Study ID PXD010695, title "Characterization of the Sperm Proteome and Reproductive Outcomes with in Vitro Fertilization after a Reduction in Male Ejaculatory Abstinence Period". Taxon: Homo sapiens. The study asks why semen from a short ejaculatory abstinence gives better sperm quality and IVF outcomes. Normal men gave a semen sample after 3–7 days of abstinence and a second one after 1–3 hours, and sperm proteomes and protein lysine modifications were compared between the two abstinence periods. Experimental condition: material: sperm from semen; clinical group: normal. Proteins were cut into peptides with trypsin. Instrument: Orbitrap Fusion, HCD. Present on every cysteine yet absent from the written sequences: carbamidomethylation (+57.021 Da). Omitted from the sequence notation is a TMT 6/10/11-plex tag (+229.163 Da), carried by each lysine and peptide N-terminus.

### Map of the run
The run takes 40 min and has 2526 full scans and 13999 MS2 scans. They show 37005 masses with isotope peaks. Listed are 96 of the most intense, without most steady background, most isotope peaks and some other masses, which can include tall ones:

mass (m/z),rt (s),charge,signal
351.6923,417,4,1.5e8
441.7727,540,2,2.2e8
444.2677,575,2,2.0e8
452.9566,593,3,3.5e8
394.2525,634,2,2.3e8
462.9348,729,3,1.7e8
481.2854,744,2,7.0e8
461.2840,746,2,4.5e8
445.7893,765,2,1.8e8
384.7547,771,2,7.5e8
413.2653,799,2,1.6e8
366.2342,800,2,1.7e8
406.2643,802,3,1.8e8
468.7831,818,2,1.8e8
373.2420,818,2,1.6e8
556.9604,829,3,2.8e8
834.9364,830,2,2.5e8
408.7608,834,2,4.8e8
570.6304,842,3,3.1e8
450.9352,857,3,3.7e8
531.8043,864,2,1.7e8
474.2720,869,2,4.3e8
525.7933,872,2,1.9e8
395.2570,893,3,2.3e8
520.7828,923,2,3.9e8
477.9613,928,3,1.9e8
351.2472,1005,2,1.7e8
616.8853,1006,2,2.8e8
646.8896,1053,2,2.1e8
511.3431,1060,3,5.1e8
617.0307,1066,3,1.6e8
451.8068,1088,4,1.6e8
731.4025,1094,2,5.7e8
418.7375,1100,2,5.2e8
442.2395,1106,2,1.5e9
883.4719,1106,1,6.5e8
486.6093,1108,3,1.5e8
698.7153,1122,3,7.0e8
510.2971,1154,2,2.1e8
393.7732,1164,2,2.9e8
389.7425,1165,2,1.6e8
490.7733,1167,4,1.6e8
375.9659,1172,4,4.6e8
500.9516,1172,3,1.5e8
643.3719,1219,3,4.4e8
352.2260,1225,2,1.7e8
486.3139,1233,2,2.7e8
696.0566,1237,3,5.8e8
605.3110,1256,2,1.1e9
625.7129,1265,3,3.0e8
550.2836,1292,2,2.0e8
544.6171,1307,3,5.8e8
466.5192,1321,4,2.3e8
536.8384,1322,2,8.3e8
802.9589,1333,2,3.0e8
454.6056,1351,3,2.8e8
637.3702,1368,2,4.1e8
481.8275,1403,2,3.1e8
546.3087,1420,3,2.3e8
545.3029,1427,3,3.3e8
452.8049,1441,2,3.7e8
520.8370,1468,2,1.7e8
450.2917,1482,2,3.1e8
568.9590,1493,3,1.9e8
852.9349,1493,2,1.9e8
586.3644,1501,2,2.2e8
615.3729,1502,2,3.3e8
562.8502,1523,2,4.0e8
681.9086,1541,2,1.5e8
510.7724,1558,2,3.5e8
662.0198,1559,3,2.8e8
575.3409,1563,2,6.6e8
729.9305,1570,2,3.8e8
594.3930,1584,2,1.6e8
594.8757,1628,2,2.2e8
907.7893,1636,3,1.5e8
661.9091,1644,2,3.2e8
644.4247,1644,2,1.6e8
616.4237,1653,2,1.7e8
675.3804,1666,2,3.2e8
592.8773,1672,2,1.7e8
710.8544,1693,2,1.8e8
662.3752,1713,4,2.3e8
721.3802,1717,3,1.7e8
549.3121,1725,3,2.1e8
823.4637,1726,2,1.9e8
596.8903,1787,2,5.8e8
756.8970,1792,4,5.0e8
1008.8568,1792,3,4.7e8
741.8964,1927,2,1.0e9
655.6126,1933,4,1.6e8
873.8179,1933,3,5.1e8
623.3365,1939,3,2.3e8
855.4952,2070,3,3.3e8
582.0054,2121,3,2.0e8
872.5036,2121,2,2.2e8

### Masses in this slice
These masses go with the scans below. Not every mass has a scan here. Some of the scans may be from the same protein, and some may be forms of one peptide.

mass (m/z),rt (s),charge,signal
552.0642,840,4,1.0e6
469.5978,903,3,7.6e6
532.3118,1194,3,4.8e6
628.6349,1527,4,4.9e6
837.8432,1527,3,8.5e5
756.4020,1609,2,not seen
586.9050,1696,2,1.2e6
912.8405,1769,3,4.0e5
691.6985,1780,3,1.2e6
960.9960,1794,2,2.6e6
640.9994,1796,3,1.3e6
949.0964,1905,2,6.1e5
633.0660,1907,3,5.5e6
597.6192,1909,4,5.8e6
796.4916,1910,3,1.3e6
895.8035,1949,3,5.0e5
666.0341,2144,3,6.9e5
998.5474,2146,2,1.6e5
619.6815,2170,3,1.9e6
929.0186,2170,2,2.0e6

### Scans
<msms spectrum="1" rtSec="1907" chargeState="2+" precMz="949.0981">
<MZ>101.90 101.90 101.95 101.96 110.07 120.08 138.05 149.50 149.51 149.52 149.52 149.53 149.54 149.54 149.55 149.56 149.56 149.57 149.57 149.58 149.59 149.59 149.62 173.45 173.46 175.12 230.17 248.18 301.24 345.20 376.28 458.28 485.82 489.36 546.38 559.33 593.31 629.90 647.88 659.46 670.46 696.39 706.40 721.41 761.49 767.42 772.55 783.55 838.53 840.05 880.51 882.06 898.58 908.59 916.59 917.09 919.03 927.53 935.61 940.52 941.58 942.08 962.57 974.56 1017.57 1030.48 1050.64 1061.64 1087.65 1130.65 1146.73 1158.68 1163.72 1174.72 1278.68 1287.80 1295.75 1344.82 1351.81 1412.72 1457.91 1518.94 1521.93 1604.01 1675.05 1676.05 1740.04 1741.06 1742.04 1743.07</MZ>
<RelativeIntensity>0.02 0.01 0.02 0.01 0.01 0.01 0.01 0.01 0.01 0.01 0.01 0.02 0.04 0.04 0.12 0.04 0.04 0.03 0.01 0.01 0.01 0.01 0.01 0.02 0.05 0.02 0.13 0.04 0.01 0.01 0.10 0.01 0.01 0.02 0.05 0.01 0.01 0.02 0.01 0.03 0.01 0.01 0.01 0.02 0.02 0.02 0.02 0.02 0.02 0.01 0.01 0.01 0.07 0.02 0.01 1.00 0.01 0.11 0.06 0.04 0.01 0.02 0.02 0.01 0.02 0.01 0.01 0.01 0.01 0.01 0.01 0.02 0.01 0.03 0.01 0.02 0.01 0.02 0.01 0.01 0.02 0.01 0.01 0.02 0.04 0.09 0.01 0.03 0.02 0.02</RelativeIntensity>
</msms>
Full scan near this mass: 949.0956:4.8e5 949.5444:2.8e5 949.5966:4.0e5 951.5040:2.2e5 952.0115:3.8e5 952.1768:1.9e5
Labelled peaks: whole tag at 230.17; y(1) at 376.28; y(2) at 489.36; y(3) at 546.38; y(4) at 659.46; b(2)-CH4SO at 670.46; y(5) at 772.55; b(3)-CH4SO at 783.55; b(4)-CH4SO at 898.58; parent-CH4SO^2 at 917.09; y(6) at 935.61; b(4) at 962.57; y(7) at 1050.64; b(5)-CH4SO at 1061.64; y(8) at 1163.72; b(6)-CH4SO at 1174.72; b(7)-CH4SO at 1287.80; b(8)-CH4SO at 1344.82; b(7) at 1351.81; b(9)-CH4SO at 1457.91
Candidate sequences:
#1 M(+15.99)KLDYILGLK | 0.90

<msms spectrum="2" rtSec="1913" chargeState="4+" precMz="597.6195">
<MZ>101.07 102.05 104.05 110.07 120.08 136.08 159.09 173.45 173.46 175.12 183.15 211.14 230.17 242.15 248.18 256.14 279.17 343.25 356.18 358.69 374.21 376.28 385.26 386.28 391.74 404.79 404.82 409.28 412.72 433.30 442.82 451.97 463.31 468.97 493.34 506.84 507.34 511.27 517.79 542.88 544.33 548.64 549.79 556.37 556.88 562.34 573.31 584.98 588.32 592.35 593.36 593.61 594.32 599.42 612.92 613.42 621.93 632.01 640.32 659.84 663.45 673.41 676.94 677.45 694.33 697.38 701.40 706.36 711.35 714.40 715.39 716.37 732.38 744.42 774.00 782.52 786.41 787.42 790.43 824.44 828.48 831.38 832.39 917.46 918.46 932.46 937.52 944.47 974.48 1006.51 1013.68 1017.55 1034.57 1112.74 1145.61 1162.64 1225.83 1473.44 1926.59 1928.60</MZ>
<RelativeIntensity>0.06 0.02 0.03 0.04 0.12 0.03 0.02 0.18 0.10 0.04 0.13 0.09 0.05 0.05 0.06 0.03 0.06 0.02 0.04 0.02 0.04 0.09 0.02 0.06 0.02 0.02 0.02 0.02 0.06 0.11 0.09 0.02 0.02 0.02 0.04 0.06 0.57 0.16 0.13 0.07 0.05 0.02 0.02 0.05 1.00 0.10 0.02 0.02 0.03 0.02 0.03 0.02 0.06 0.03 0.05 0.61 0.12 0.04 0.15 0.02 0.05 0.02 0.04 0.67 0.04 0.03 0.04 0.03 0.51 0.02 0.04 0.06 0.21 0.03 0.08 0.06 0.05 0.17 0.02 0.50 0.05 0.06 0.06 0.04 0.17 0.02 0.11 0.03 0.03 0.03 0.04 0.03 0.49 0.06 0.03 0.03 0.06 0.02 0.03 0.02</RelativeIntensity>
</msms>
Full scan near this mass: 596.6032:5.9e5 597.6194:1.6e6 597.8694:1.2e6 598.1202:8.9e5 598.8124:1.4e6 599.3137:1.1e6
Labelled peaks: imm. Q at 101.07; imm. E at 102.05; imm. H at 110.07; y(1) at 175.12; internal PL-CO at 183.15; internal PL at 211.14; whole tag at 230.17; internal LQ at 242.15; y(4)^2 at 256.14; y(6)^2 at 356.18; y(3) at 374.21; b(3)^2 at 386.28; y(7)^2 at 412.72; b(4)^2 at 442.82; b(5)^2 at 507.34; y(4) at 511.27; y(9)^2 at 517.79; b(6)^2 at 556.88; y(10)-NH3^2 at 573.31; parent-NH3^4 at 593.36; parent-NH3^4 isotope at 593.61; b(7)^2 at 613.42; y(5) at 640.32; b(8)^2 at 677.45; y(6)-NH3 at 694.33; y(6) at 711.35; b(10)-NH3^2 at 774.00; b(10)^2 at 782.52; y(7) at 824.44; y(8) at 937.52; b(5) at 1013.68; y(9)-NH3 at 1017.55; y(9) at 1034.57; b(6) at 1112.74; y(10)-NH3 at 1145.61; y(10) at 1162.64; b(7) at 1225.83
Candidate sequences:
#1 KALIEVLQPLIAEHQAR | 0.99

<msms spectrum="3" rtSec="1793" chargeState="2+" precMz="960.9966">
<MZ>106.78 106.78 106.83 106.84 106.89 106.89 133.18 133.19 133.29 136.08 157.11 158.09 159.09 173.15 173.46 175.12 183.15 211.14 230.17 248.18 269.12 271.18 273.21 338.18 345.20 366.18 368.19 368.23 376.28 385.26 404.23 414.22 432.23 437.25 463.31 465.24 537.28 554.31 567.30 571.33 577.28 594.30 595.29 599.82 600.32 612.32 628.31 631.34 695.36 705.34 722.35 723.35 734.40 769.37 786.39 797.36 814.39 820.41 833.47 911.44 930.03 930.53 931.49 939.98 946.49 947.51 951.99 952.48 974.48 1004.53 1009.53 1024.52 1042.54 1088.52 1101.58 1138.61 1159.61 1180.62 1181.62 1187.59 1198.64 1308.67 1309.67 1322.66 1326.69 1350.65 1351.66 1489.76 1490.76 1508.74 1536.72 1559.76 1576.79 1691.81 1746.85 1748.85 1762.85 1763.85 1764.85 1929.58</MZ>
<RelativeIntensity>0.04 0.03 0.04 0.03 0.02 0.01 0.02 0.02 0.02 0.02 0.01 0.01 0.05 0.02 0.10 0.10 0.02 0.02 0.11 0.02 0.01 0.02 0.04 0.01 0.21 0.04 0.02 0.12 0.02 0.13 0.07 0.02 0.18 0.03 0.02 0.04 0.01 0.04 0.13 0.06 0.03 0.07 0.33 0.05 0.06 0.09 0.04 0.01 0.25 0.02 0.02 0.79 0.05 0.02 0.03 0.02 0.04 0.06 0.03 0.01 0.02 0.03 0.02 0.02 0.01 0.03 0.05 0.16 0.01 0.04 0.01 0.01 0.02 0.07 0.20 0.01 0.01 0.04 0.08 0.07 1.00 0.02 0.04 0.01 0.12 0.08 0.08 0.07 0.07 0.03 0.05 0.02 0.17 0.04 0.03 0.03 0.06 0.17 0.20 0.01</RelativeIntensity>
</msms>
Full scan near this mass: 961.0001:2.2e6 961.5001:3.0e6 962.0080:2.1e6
Labelled peaks: imm. Y at 136.08; y(1)-H2O at 157.11; y(1)-NH3 at 158.09; imm. W at 159.09; y(1) at 175.12; internal PL-CO at 183.15; internal PL at 211.14; whole tag at 230.17; internal PGN at 269.12; y(2)-NH3 at 271.18; b(1) at 345.20; internal PPGN at 366.18; internal PGNV at 368.19; y(3)-NH3 at 368.23; y(3) at 385.26; a(2) at 404.23; b(2)-H2O at 414.22; b(2) at 432.23; internal PPGNV at 465.24; y(4)-NH3 at 554.31; a(3) at 567.30; y(4) at 571.33; b(3)-H2O at 577.28; b(3) at 595.29; y(10)^2 at 599.82; y(10)^2 isotope at 600.32; internal PPGNVY at 628.31; a(4) at 695.36; b(4)-H2O at 705.34; b(4) at 723.35; y(5) at 734.40; b(5) at 820.41; y(6) at 833.47; a(7) at 946.49; y(7) at 947.51; parent-H2O^2 at 951.99; parent-NH3^2 at 952.48; b(7) at 974.48; y(8) at 1004.53; b(8) at 1088.52; y(9) at 1101.58; y(10)-NH3 at 1181.62; b(9) at 1187.59; y(10) at 1198.64; y(11)-NH3 at 1309.67; a(10) at 1322.66; y(11) at 1326.69; b(10) at 1350.65; b(10) isotope at 1351.66; y(12) at 1489.76; y(12) isotope at 1490.76; a(11) at 1508.74; b(11) at 1536.72; y(13)-NH3 at 1559.76; y(13) at 1576.79
Candidate sequences:
#1 DSYQPPGNVYWPLR | 0.99

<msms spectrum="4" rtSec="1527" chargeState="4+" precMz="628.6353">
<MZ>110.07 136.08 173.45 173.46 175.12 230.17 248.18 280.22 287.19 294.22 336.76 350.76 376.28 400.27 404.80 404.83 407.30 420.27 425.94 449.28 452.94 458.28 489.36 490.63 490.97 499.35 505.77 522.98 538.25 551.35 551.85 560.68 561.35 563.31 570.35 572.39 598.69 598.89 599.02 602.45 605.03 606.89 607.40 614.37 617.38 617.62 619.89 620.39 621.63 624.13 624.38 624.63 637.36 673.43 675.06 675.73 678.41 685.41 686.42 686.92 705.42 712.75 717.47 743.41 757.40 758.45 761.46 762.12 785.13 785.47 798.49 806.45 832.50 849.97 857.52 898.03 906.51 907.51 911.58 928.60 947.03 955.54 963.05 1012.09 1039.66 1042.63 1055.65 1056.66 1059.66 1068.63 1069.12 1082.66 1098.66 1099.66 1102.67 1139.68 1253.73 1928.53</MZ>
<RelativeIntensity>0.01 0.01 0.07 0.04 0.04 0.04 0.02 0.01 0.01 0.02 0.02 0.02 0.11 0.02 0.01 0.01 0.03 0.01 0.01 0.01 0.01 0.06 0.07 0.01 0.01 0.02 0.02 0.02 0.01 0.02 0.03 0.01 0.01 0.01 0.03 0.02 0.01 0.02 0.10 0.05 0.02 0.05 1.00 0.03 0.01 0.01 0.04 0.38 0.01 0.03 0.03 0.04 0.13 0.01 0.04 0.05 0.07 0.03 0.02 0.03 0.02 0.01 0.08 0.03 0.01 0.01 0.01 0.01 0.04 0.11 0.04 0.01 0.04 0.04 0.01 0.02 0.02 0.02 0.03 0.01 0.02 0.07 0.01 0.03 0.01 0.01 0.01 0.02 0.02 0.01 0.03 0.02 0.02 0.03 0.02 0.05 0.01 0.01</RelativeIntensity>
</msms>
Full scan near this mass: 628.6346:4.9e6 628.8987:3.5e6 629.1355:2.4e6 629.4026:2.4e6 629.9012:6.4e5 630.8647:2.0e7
Labelled peaks: whole tag at 230.17; b(1)^2 at 294.22; b(2)^2 at 350.76; y(1) at 376.28; b(3)^2 at 407.30; b(7)^3 at 420.27; b(8)^3 at 458.28; y(2) at 489.36; b(9)^3 at 490.63; b(9)^3 isotope at 490.97; b(10)^3 at 522.98; internal PPIDD at 538.25; b(6)^2 at 551.85; b(11)^3 at 560.68; y(8)-H2O^2 at 561.35; y(8)^2 at 570.35; b(12)^3 at 599.02; y(3) at 602.45; parent-H2O^4 at 624.13; parent-NH3^4 at 624.38; parent-NH3^4 isotope at 624.63; b(13)^3 at 637.36; b(14)^3 at 675.06; b(8)-NH3^2 at 678.41; b(8)^2 at 686.92; y(10)^2 at 705.42; b(15)^3 at 712.75; y(4) at 717.47; y(12)^2 at 806.45; y(5) at 832.50; y(13)^2 at 849.97; b(12)^2 at 898.03; y(14)^2 at 906.51; b(13)-NH3^2 at 947.03; b(13)^2 at 955.54; y(15)^2 at 963.05; b(14)^2 at 1012.09; y(7) at 1042.63; b(15)^2 at 1068.63; b(15)^2 isotope at 1069.12; y(8) at 1139.68; y(9) at 1253.73
Candidate sequences:
#1 KLLSSDRNPPIDDLIK | 0.99

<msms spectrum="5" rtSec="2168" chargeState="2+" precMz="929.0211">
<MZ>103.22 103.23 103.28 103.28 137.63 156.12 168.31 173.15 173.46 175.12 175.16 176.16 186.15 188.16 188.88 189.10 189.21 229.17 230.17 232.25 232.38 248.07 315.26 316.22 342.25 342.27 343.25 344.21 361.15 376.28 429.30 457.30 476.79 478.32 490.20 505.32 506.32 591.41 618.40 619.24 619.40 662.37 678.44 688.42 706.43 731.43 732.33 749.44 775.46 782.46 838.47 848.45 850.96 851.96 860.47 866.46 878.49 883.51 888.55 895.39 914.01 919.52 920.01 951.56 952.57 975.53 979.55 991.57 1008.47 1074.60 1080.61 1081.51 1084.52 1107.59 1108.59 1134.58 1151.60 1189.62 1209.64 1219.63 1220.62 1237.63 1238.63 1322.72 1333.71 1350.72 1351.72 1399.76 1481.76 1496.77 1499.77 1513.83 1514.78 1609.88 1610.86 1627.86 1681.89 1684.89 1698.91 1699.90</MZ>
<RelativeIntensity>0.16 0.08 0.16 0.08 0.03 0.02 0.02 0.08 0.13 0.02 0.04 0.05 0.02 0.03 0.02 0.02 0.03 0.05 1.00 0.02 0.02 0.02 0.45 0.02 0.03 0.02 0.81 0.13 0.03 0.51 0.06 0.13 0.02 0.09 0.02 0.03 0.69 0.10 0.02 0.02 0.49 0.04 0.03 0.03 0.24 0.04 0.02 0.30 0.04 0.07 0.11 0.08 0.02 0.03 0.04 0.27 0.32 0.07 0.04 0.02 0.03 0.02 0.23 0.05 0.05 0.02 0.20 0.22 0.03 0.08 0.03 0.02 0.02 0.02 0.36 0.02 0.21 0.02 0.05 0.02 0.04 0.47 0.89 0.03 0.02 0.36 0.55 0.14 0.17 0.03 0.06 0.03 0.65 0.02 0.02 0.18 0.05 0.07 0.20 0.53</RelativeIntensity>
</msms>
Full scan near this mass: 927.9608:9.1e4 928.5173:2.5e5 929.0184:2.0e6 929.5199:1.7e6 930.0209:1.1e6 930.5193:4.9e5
Labelled peaks: whole tag at 230.17; internal SC at 248.07; a(1) at 315.26; b(1) at 343.25; internal LSC at 361.15; y(1) at 376.28; a(2) at 478.32; internal SCLE at 490.20; b(2) at 506.32; a(3) at 591.41; b(3) at 619.40; a(4) at 678.44; b(4)-H2O at 688.42; b(4) at 706.43; y(4)-H2O at 731.43; y(4) at 749.44; a(5) at 838.47; b(5)-H2O at 848.45; y(5)-H2O at 860.47; b(5) at 866.46; y(5) at 878.49; parent-H2O^2 at 920.01; a(6) at 951.56; b(6) at 979.55; y(6) at 991.57; b(7) at 1108.59; y(7)-NH3 at 1134.58; y(7) at 1151.60; a(8) at 1209.64; b(8)-H2O at 1219.63; y(8)-H2O at 1220.62; b(8) at 1237.63; y(8) at 1238.63; a(9) at 1322.72; y(9)-H2O at 1333.71; b(9) at 1350.72; y(9) at 1351.72; b(10) at 1481.76; y(10)-H2O at 1496.77; y(10) at 1514.78
Candidate sequences:
#1 IYLSCLEELMK | 0.99
Probably mixed in: NLPLDVAIECLTLR [z=2] - y(1) at 175.12; b(2) at 457.30; y(5) at 662.37; b(5) at 782.46; b(7) at 952.57; y(8) at 975.53; y(9) at 1074.60; y(10) at 1189.62; y(12) at 1399.76

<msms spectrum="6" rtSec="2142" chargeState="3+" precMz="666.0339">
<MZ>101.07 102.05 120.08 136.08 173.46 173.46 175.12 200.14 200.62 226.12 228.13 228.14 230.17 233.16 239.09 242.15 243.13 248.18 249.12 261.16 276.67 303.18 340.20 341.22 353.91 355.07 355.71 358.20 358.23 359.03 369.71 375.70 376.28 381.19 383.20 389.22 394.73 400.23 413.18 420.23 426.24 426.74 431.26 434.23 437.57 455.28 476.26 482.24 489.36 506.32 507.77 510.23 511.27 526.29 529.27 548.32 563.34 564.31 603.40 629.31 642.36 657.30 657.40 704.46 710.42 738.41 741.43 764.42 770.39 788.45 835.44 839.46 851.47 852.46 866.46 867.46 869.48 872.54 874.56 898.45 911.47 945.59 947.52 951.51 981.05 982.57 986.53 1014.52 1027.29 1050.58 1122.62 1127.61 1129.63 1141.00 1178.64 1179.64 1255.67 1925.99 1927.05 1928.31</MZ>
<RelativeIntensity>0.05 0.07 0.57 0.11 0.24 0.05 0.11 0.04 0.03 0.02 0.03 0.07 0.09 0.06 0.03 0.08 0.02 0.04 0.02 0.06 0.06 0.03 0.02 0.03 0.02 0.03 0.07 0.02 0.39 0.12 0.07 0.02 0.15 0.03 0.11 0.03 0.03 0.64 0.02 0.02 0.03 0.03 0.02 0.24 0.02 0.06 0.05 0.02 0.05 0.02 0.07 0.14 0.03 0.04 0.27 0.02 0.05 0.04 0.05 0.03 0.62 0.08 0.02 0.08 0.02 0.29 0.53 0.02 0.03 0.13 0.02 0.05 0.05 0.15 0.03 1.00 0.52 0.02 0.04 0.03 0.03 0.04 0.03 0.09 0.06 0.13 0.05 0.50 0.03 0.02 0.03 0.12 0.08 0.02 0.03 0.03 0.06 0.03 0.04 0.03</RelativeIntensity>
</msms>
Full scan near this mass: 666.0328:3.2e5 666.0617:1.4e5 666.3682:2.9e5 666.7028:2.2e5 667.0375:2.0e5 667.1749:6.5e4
Labelled peaks: imm. Q at 101.07; imm. E at 102.05; imm. F at 120.08; y(1) at 175.12; internal QV-CO at 200.14; y(4)^2 at 200.62; internal PGA at 226.12; internal QV at 228.13; y(2)-H2O at 228.14; whole tag at 230.17; internal FL-CO at 233.16; internal LQ at 242.15; internal LE at 243.13; internal FL at 261.16; y(3) at 303.18; internal LQV at 341.22; b(1) at 358.23; internal PPW at 381.19; y(4)-NH3 at 383.20; internal FLQ at 389.22; y(4) at 400.23; internal PWE at 413.18; y(8)-H2O^2 at 426.24; y(8)-H2O^2 isotope at 426.74; b(2) at 455.28; internal PPWE at 510.23; y(5)-H2O at 511.27; y(5) at 529.27; y(6) at 642.36; internal PPWEF at 657.30; a(4) at 710.42; b(4) at 738.41; y(7) at 741.43; internal PPWEFL at 770.39; a(5) at 839.46; y(8)-H2O at 851.47; y(8)-NH3 at 852.46; b(5) at 867.46; y(8) at 869.48; y(9) at 982.57; a(6) at 986.53; b(6) at 1014.52; b(7) at 1127.61; y(10) at 1129.63; b(8) at 1255.67
Candidate sequences:
#1 QPPWEFLQVLEPGAR | 0.99

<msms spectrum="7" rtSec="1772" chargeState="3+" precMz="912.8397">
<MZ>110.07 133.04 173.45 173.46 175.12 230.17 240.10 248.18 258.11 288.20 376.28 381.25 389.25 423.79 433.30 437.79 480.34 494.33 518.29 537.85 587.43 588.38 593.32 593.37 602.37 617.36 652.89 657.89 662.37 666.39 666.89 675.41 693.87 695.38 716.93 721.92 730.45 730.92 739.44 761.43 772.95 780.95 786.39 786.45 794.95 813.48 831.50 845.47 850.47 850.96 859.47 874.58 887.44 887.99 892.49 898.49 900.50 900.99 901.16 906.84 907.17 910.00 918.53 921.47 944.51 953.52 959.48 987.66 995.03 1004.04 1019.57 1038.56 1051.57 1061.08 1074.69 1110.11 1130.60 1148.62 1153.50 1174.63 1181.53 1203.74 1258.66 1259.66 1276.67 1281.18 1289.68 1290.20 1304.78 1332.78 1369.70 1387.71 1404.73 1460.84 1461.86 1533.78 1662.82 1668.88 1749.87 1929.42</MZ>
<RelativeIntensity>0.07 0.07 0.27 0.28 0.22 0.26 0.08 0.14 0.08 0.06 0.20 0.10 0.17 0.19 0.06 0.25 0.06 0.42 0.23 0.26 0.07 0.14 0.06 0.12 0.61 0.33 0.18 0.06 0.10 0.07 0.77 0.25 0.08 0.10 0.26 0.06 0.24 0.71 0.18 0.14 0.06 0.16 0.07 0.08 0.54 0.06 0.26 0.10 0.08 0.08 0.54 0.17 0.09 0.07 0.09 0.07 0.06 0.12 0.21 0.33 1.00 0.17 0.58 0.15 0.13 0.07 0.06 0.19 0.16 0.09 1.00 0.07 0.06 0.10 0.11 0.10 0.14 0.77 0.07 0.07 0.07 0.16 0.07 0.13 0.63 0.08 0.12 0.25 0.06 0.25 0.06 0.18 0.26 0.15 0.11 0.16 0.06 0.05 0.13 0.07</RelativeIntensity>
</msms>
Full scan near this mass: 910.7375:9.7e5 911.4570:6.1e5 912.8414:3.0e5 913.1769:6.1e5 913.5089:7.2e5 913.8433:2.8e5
Labelled peaks: y(1) at 175.12; whole tag at 230.17; internal EQ-H2O at 240.10; internal EQ at 258.11; y(2) at 288.20; b(3)^2 at 381.25; y(3) at 389.25; b(4)^2 at 437.79; b(5)^2 at 494.33; y(4) at 518.29; b(6)^2 at 537.85; b(1) at 587.43; b(7)-H2O^2 at 593.37; b(7)^2 at 602.37; y(5) at 617.36; b(8)-H2O^2 at 657.89; b(8)^2 at 666.89; y(12)-H2O^2 at 693.87; b(9)-H2O^2 at 721.92; y(6) at 730.45; b(9)^2 at 730.92; b(10)^2 at 794.95; y(7)-H2O at 813.48; y(7) at 831.50; b(11)-H2O^2 at 850.47; b(11)-NH3^2 at 850.96; b(11)^2 at 859.47; b(4) at 874.58; b(12)-H2O^2 at 900.99; parent-H2O^3 at 906.84; parent-NH3^3 at 907.17; b(12)^2 at 910.00; y(8) at 918.53; b(13)-H2O^2 at 944.51; b(13)^2 at 953.52; b(5) at 987.66; b(14)-H2O^2 at 995.03; b(14)^2 at 1004.04; y(9) at 1019.57; b(15)-H2O^2 at 1051.57; b(6) at 1074.69; b(16)^2 at 1110.11; y(10)-H2O at 1130.60; y(10) at 1148.62; b(17)^2 at 1174.63; b(7) at 1203.74; y(11)-H2O at 1258.66; y(11)-NH3 at 1259.66; y(11) at 1276.67; a(8) at 1304.78; b(8) at 1332.78; y(12)-NH3 at 1387.71; y(12) at 1404.73; b(9) at 1460.84; y(13) at 1533.78; y(14) at 1662.82
Candidate sequences:
#1 KSSLLSEEQQETSTLVETIR | 0.99

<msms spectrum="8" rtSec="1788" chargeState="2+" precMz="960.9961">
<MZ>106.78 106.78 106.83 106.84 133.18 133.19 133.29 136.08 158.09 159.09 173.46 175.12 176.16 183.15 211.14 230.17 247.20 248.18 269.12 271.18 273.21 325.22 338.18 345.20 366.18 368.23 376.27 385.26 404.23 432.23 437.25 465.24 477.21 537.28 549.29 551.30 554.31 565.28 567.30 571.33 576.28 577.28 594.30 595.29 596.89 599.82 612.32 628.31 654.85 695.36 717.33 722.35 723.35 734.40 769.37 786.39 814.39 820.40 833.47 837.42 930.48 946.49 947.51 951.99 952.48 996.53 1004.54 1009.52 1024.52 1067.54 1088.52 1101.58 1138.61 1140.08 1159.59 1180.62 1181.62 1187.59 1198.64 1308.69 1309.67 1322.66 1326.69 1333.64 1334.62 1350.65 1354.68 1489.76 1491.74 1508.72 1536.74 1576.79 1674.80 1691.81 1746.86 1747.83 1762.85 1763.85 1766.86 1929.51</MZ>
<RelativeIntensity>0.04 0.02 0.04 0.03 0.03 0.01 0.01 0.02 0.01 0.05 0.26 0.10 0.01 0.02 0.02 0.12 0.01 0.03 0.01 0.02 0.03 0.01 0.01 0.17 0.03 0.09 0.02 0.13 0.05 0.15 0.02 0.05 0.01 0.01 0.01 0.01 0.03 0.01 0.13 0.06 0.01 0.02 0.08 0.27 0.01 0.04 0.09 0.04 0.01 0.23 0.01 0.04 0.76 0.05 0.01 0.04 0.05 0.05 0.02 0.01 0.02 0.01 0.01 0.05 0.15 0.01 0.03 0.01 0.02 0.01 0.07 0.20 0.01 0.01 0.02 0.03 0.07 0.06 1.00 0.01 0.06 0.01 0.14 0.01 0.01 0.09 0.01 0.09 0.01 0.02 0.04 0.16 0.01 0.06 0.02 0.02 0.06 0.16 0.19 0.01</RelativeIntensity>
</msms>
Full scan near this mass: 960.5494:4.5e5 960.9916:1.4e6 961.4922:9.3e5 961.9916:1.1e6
Same precursor as scan 3 and at about the same time. The peaks in common include that scan's y(7), y(8), y(9), y(10), y(10)^2, y(11), y(12) and y(13).
Labelled peaks: imm. Y at 136.08; y(1)-NH3 at 158.09; imm. W at 159.09; y(1) at 175.12; internal PL-CO at 183.15; internal PL at 211.14; whole tag at 230.17; internal PGN at 269.12; y(2)-NH3 at 271.18; b(1) at 345.20; internal PPGN at 366.18; y(3)-NH3 at 368.23; y(3) at 385.26; a(2) at 404.23; b(2) at 432.23; internal PPGNV at 465.24; y(9)^2 at 551.30; y(4)-NH3 at 554.31; a(3) at 567.30; y(4) at 571.33; b(3)-H2O at 577.28; b(3) at 595.29; y(10)^2 at 599.82; internal PPGNVY at 628.31; a(4) at 695.36; internal PGNVYW at 717.33; b(4) at 723.35; y(5) at 734.40; b(5) at 820.40; y(6) at 833.47; y(7)-NH3 at 930.48; y(7) at 947.51; parent-H2O^2 at 951.99; parent-NH3^2 at 952.48; y(8) at 1004.54; b(8) at 1088.52; y(9) at 1101.58; a(9) at 1159.59; y(10)-NH3 at 1181.62; b(9) at 1187.59; y(10) at 1198.64; y(11)-NH3 at 1309.67; a(10) at 1322.66; y(11) at 1326.69; b(10)-NH3 at 1333.64; b(10) at 1350.65; y(12) at 1489.76; b(11) at 1536.74; y(13) at 1576.79; b(13) at 1746.86
Candidate sequences:
#1 DSYQPPGNVYWPLR | 0.99

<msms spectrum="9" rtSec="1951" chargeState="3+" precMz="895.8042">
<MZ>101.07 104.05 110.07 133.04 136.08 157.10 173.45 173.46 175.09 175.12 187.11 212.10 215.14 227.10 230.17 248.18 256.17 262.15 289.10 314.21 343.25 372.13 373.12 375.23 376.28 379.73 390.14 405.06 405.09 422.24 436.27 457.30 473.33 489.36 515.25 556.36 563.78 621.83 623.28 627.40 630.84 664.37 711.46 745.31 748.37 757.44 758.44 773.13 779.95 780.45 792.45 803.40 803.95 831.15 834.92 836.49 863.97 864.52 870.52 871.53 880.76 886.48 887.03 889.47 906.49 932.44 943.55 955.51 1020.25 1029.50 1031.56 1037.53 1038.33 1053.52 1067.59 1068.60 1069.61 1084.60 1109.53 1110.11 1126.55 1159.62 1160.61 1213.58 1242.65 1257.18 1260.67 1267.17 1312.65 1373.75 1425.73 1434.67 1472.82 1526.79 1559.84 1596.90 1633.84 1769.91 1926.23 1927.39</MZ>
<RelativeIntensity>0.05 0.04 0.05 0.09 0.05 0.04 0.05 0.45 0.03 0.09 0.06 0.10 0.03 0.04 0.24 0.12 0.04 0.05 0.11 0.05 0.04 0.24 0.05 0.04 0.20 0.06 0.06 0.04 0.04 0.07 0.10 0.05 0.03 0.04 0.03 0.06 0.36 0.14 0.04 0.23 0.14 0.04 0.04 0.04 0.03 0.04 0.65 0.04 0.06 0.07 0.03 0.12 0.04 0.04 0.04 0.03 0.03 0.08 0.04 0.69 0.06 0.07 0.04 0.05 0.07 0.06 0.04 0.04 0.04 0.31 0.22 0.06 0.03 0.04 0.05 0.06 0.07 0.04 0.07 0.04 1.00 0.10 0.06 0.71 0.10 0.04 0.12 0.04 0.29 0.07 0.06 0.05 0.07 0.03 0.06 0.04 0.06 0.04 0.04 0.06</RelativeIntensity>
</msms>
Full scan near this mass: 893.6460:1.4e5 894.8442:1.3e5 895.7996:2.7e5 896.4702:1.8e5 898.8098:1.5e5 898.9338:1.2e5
Labelled peaks: imm. Q at 101.07; imm. M at 104.05; imm. C(cam) at 133.04; y(1) at 175.12; internal VS at 187.11; internal TL at 215.14; internal PE at 227.10; whole tag at 230.17; y(2) at 262.15; internal CQ at 289.10; internal TLV at 314.21; b(1) at 343.25; internal CQT-H2O at 372.13; y(3) at 375.23; internal CQT at 390.14; b(2) at 457.30; y(9)^2 at 515.25; b(3) at 556.36; y(10)^2 at 563.78; internal PPEGNQ at 623.28; b(4) at 627.40; b(5) at 758.44; y(7) at 803.40; b(6) at 871.53; y(8) at 932.44; y(9) at 1029.50; b(7) at 1031.56; y(10)-NH3 at 1109.53; y(10) at 1126.55; b(8) at 1159.62; y(11) at 1213.58; b(9)-H2O at 1242.65; b(9) at 1260.67; y(12) at 1312.65; b(10) at 1373.75; y(13) at 1425.73; b(11) at 1472.82; y(14) at 1526.79; b(12) at 1559.84
Candidate sequences:
#1 INVAMICQTLVSPPEGNQEISR | 0.99

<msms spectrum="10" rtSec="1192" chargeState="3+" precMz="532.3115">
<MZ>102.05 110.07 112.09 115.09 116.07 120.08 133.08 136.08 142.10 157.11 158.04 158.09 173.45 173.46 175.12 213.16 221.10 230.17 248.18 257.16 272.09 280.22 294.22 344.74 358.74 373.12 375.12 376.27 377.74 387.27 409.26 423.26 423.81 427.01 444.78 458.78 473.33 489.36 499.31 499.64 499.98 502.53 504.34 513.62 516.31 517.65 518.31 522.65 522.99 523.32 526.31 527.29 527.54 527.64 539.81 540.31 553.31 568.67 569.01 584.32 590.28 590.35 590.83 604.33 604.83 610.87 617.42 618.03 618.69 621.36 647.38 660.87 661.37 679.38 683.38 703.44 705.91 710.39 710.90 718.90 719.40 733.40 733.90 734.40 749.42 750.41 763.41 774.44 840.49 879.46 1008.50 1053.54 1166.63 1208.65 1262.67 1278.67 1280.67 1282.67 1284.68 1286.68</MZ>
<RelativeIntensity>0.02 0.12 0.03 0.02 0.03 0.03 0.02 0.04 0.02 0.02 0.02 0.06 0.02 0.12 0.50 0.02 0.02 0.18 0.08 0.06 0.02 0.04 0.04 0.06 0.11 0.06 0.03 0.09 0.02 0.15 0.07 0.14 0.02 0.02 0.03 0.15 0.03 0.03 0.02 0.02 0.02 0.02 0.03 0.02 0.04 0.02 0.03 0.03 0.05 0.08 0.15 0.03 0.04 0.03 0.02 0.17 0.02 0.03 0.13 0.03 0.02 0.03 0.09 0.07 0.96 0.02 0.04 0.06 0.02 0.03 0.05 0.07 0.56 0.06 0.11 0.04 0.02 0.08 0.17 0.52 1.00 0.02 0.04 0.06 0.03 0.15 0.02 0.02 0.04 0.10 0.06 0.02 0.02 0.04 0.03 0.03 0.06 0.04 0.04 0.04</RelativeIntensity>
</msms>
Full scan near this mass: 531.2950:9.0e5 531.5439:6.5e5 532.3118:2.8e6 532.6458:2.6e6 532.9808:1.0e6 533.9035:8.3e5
Labelled peaks: imm. E at 102.05; imm. R-NH3 at 112.09; imm. Y at 136.08; y(1)-H2O at 157.11; y(1)-NH3 at 158.09; y(1) at 175.12; internal LV at 213.16; whole tag at 230.17; y(2)-NH3 at 257.16; b(1)^2 at 294.22; b(2)^2 at 358.74; y(3) at 387.27; b(3)^2 at 423.26; b(4)^2 at 458.78; y(4) at 516.31; parent-H2O^3 at 526.31; b(5)^2 at 540.31; b(6)^2 at 604.83; b(7)^2 at 661.37; y(5) at 679.38; b(8)^2 at 710.90; y(6) at 750.41; y(7) at 879.46; y(8) at 1008.50; b(6) at 1208.65
Candidate sequences:
#1 KEEAYELVR | 0.99

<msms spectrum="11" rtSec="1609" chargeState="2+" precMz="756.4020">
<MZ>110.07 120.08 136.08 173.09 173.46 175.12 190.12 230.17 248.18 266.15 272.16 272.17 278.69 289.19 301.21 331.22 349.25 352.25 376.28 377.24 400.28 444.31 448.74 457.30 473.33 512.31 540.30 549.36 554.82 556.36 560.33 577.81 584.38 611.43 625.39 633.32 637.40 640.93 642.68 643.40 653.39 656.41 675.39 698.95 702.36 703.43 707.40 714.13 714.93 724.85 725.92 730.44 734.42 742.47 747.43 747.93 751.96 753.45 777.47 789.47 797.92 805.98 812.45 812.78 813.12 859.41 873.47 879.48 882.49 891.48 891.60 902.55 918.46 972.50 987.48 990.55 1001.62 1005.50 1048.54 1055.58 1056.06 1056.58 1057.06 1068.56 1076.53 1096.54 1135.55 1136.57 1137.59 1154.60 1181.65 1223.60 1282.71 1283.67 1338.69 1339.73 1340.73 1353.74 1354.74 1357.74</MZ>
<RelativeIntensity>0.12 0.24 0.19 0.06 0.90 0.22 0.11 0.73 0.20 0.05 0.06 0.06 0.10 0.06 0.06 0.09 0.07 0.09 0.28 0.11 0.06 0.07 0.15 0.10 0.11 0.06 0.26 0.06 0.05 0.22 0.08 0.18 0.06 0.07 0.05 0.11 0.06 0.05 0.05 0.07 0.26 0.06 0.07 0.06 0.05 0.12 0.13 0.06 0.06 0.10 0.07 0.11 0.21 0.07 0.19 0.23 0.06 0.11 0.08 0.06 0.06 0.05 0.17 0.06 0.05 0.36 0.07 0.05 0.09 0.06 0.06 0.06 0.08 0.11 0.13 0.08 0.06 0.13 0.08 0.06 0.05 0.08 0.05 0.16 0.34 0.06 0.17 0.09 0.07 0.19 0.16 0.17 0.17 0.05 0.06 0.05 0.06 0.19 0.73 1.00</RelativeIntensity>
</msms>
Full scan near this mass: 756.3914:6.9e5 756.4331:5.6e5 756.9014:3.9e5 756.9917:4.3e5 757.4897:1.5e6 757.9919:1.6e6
Labelled peaks: imm. F at 120.08; imm. Y at 136.08; y(1) at 175.12; whole tag at 230.17; a(1) at 349.25; b(1) at 377.24; a(2) at 512.31; b(2) at 540.30; a(3) at 625.39; y(5) at 633.32; b(3) at 653.39; y(7) at 859.41; b(5) at 879.48; y(8) at 972.50; b(7) at 1096.54; y(9) at 1135.55
Candidate sequences:
#1 FYIPEGCIQR | 0.90

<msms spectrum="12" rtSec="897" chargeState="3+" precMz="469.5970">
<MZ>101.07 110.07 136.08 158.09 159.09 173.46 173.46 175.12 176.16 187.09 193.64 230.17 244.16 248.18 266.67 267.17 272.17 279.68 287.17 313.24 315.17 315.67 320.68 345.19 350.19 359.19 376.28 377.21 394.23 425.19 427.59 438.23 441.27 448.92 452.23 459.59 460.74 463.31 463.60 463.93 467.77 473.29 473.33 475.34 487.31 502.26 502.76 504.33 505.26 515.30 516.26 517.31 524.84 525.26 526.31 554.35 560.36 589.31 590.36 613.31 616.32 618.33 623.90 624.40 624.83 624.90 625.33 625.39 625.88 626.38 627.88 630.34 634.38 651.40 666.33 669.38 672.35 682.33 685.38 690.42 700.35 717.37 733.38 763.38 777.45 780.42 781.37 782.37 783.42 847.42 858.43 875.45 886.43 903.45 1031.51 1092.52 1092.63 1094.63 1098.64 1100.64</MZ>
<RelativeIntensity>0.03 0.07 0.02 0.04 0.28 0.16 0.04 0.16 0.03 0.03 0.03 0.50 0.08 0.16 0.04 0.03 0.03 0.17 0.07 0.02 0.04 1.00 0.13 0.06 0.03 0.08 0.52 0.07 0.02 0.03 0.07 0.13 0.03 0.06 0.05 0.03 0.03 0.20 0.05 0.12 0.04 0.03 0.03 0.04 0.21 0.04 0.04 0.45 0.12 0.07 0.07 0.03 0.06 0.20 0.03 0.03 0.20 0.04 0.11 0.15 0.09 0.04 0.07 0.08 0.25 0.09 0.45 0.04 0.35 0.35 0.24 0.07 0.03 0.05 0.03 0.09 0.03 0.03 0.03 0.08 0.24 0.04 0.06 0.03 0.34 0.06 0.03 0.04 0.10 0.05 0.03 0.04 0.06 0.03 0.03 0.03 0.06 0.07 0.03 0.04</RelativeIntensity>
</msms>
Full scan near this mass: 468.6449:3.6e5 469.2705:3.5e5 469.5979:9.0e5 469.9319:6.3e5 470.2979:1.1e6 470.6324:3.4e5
Labelled peaks: imm. Q at 101.07; imm. W at 159.09; b(1)^2 at 193.64; whole tag at 230.17; b(3)^2 at 315.67; b(4)-H2O^2 at 350.19; b(4)^2 at 359.19; y(1) at 376.28; b(5)^2 at 452.23; parent-H2O^3 at 463.60; parent-NH3^3 at 463.93; y(2)-NH3 at 487.31; y(6)-H2O^2 at 502.26; y(6)-H2O^2 isotope at 502.76; y(2) at 504.33; b(6)^2 at 516.26; b(3)-NH3 at 613.31; b(3) at 630.34; y(3) at 690.42; b(4)-NH3 at 700.35; b(4) at 717.37; y(4) at 777.45; y(5)-NH3 at 875.45; b(5)-NH3 at 886.43; b(5) at 903.45; b(6) at 1031.51
Candidate sequences:
#1 REDSWQK | 0.98

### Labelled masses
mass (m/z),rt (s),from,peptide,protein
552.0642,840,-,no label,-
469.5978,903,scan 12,REDSWQK,CERT1
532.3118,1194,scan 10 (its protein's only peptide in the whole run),KEEAYELVR,NAA15 (rests on one peptide)
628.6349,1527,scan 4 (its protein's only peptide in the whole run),KLLSSDRNPPIDDLIK,KPNA3 (or a close relative) (rests on one peptide)
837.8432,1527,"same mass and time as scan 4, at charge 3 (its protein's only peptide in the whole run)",KLLSSDRNPPIDDLIK,KPNA3 (or a close relative) (rests on one peptide)
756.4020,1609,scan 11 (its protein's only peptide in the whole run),FYIPEGCIQR,RPS6KC1 (rests on one peptide)
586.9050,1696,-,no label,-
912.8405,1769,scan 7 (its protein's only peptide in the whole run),KSSLLSEEQQETSTLVETIR,DENND4C (rests on one peptide)
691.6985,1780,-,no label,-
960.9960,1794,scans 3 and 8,DSYQPPGNVYWPLR,SPAG8
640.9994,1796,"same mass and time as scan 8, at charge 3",DSYQPPGNVYWPLR,SPAG8
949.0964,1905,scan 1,M(+15.99)KLDYILGLK,RPS9
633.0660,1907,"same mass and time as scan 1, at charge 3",M(+15.99)KLDYILGLK,RPS9
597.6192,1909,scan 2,KALIEVLQPLIAEHQAR,WARS1
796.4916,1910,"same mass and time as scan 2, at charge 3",KALIEVLQPLIAEHQAR,WARS1
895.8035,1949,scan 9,INVAMICQTLVSPPEGNQEISR,CERT1
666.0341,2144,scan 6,QPPWEFLQVLEPGAR,SPAG8
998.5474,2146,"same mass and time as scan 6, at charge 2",QPPWEFLQVLEPGAR,SPAG8
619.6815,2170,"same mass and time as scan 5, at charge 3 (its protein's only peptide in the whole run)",IYLSCLEELMK,TRIP13 (rests on one peptide)
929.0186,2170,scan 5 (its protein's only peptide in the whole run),IYLSCLEELMK,TRIP13 (rests on one peptide)

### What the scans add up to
- Scans 3, 6 and 8: 2 peptides of Sperm-associated antigen 8 (SPAG8, Q99932). These scans cover residues 242-256 and 333-346 of its 485 residues.
- Scans 9 and 12: 2 peptides of Ceramide transfer protein (CERT1, Q9Y5P4). These scans cover residues 269-275 and 549-570 of its 624 residues.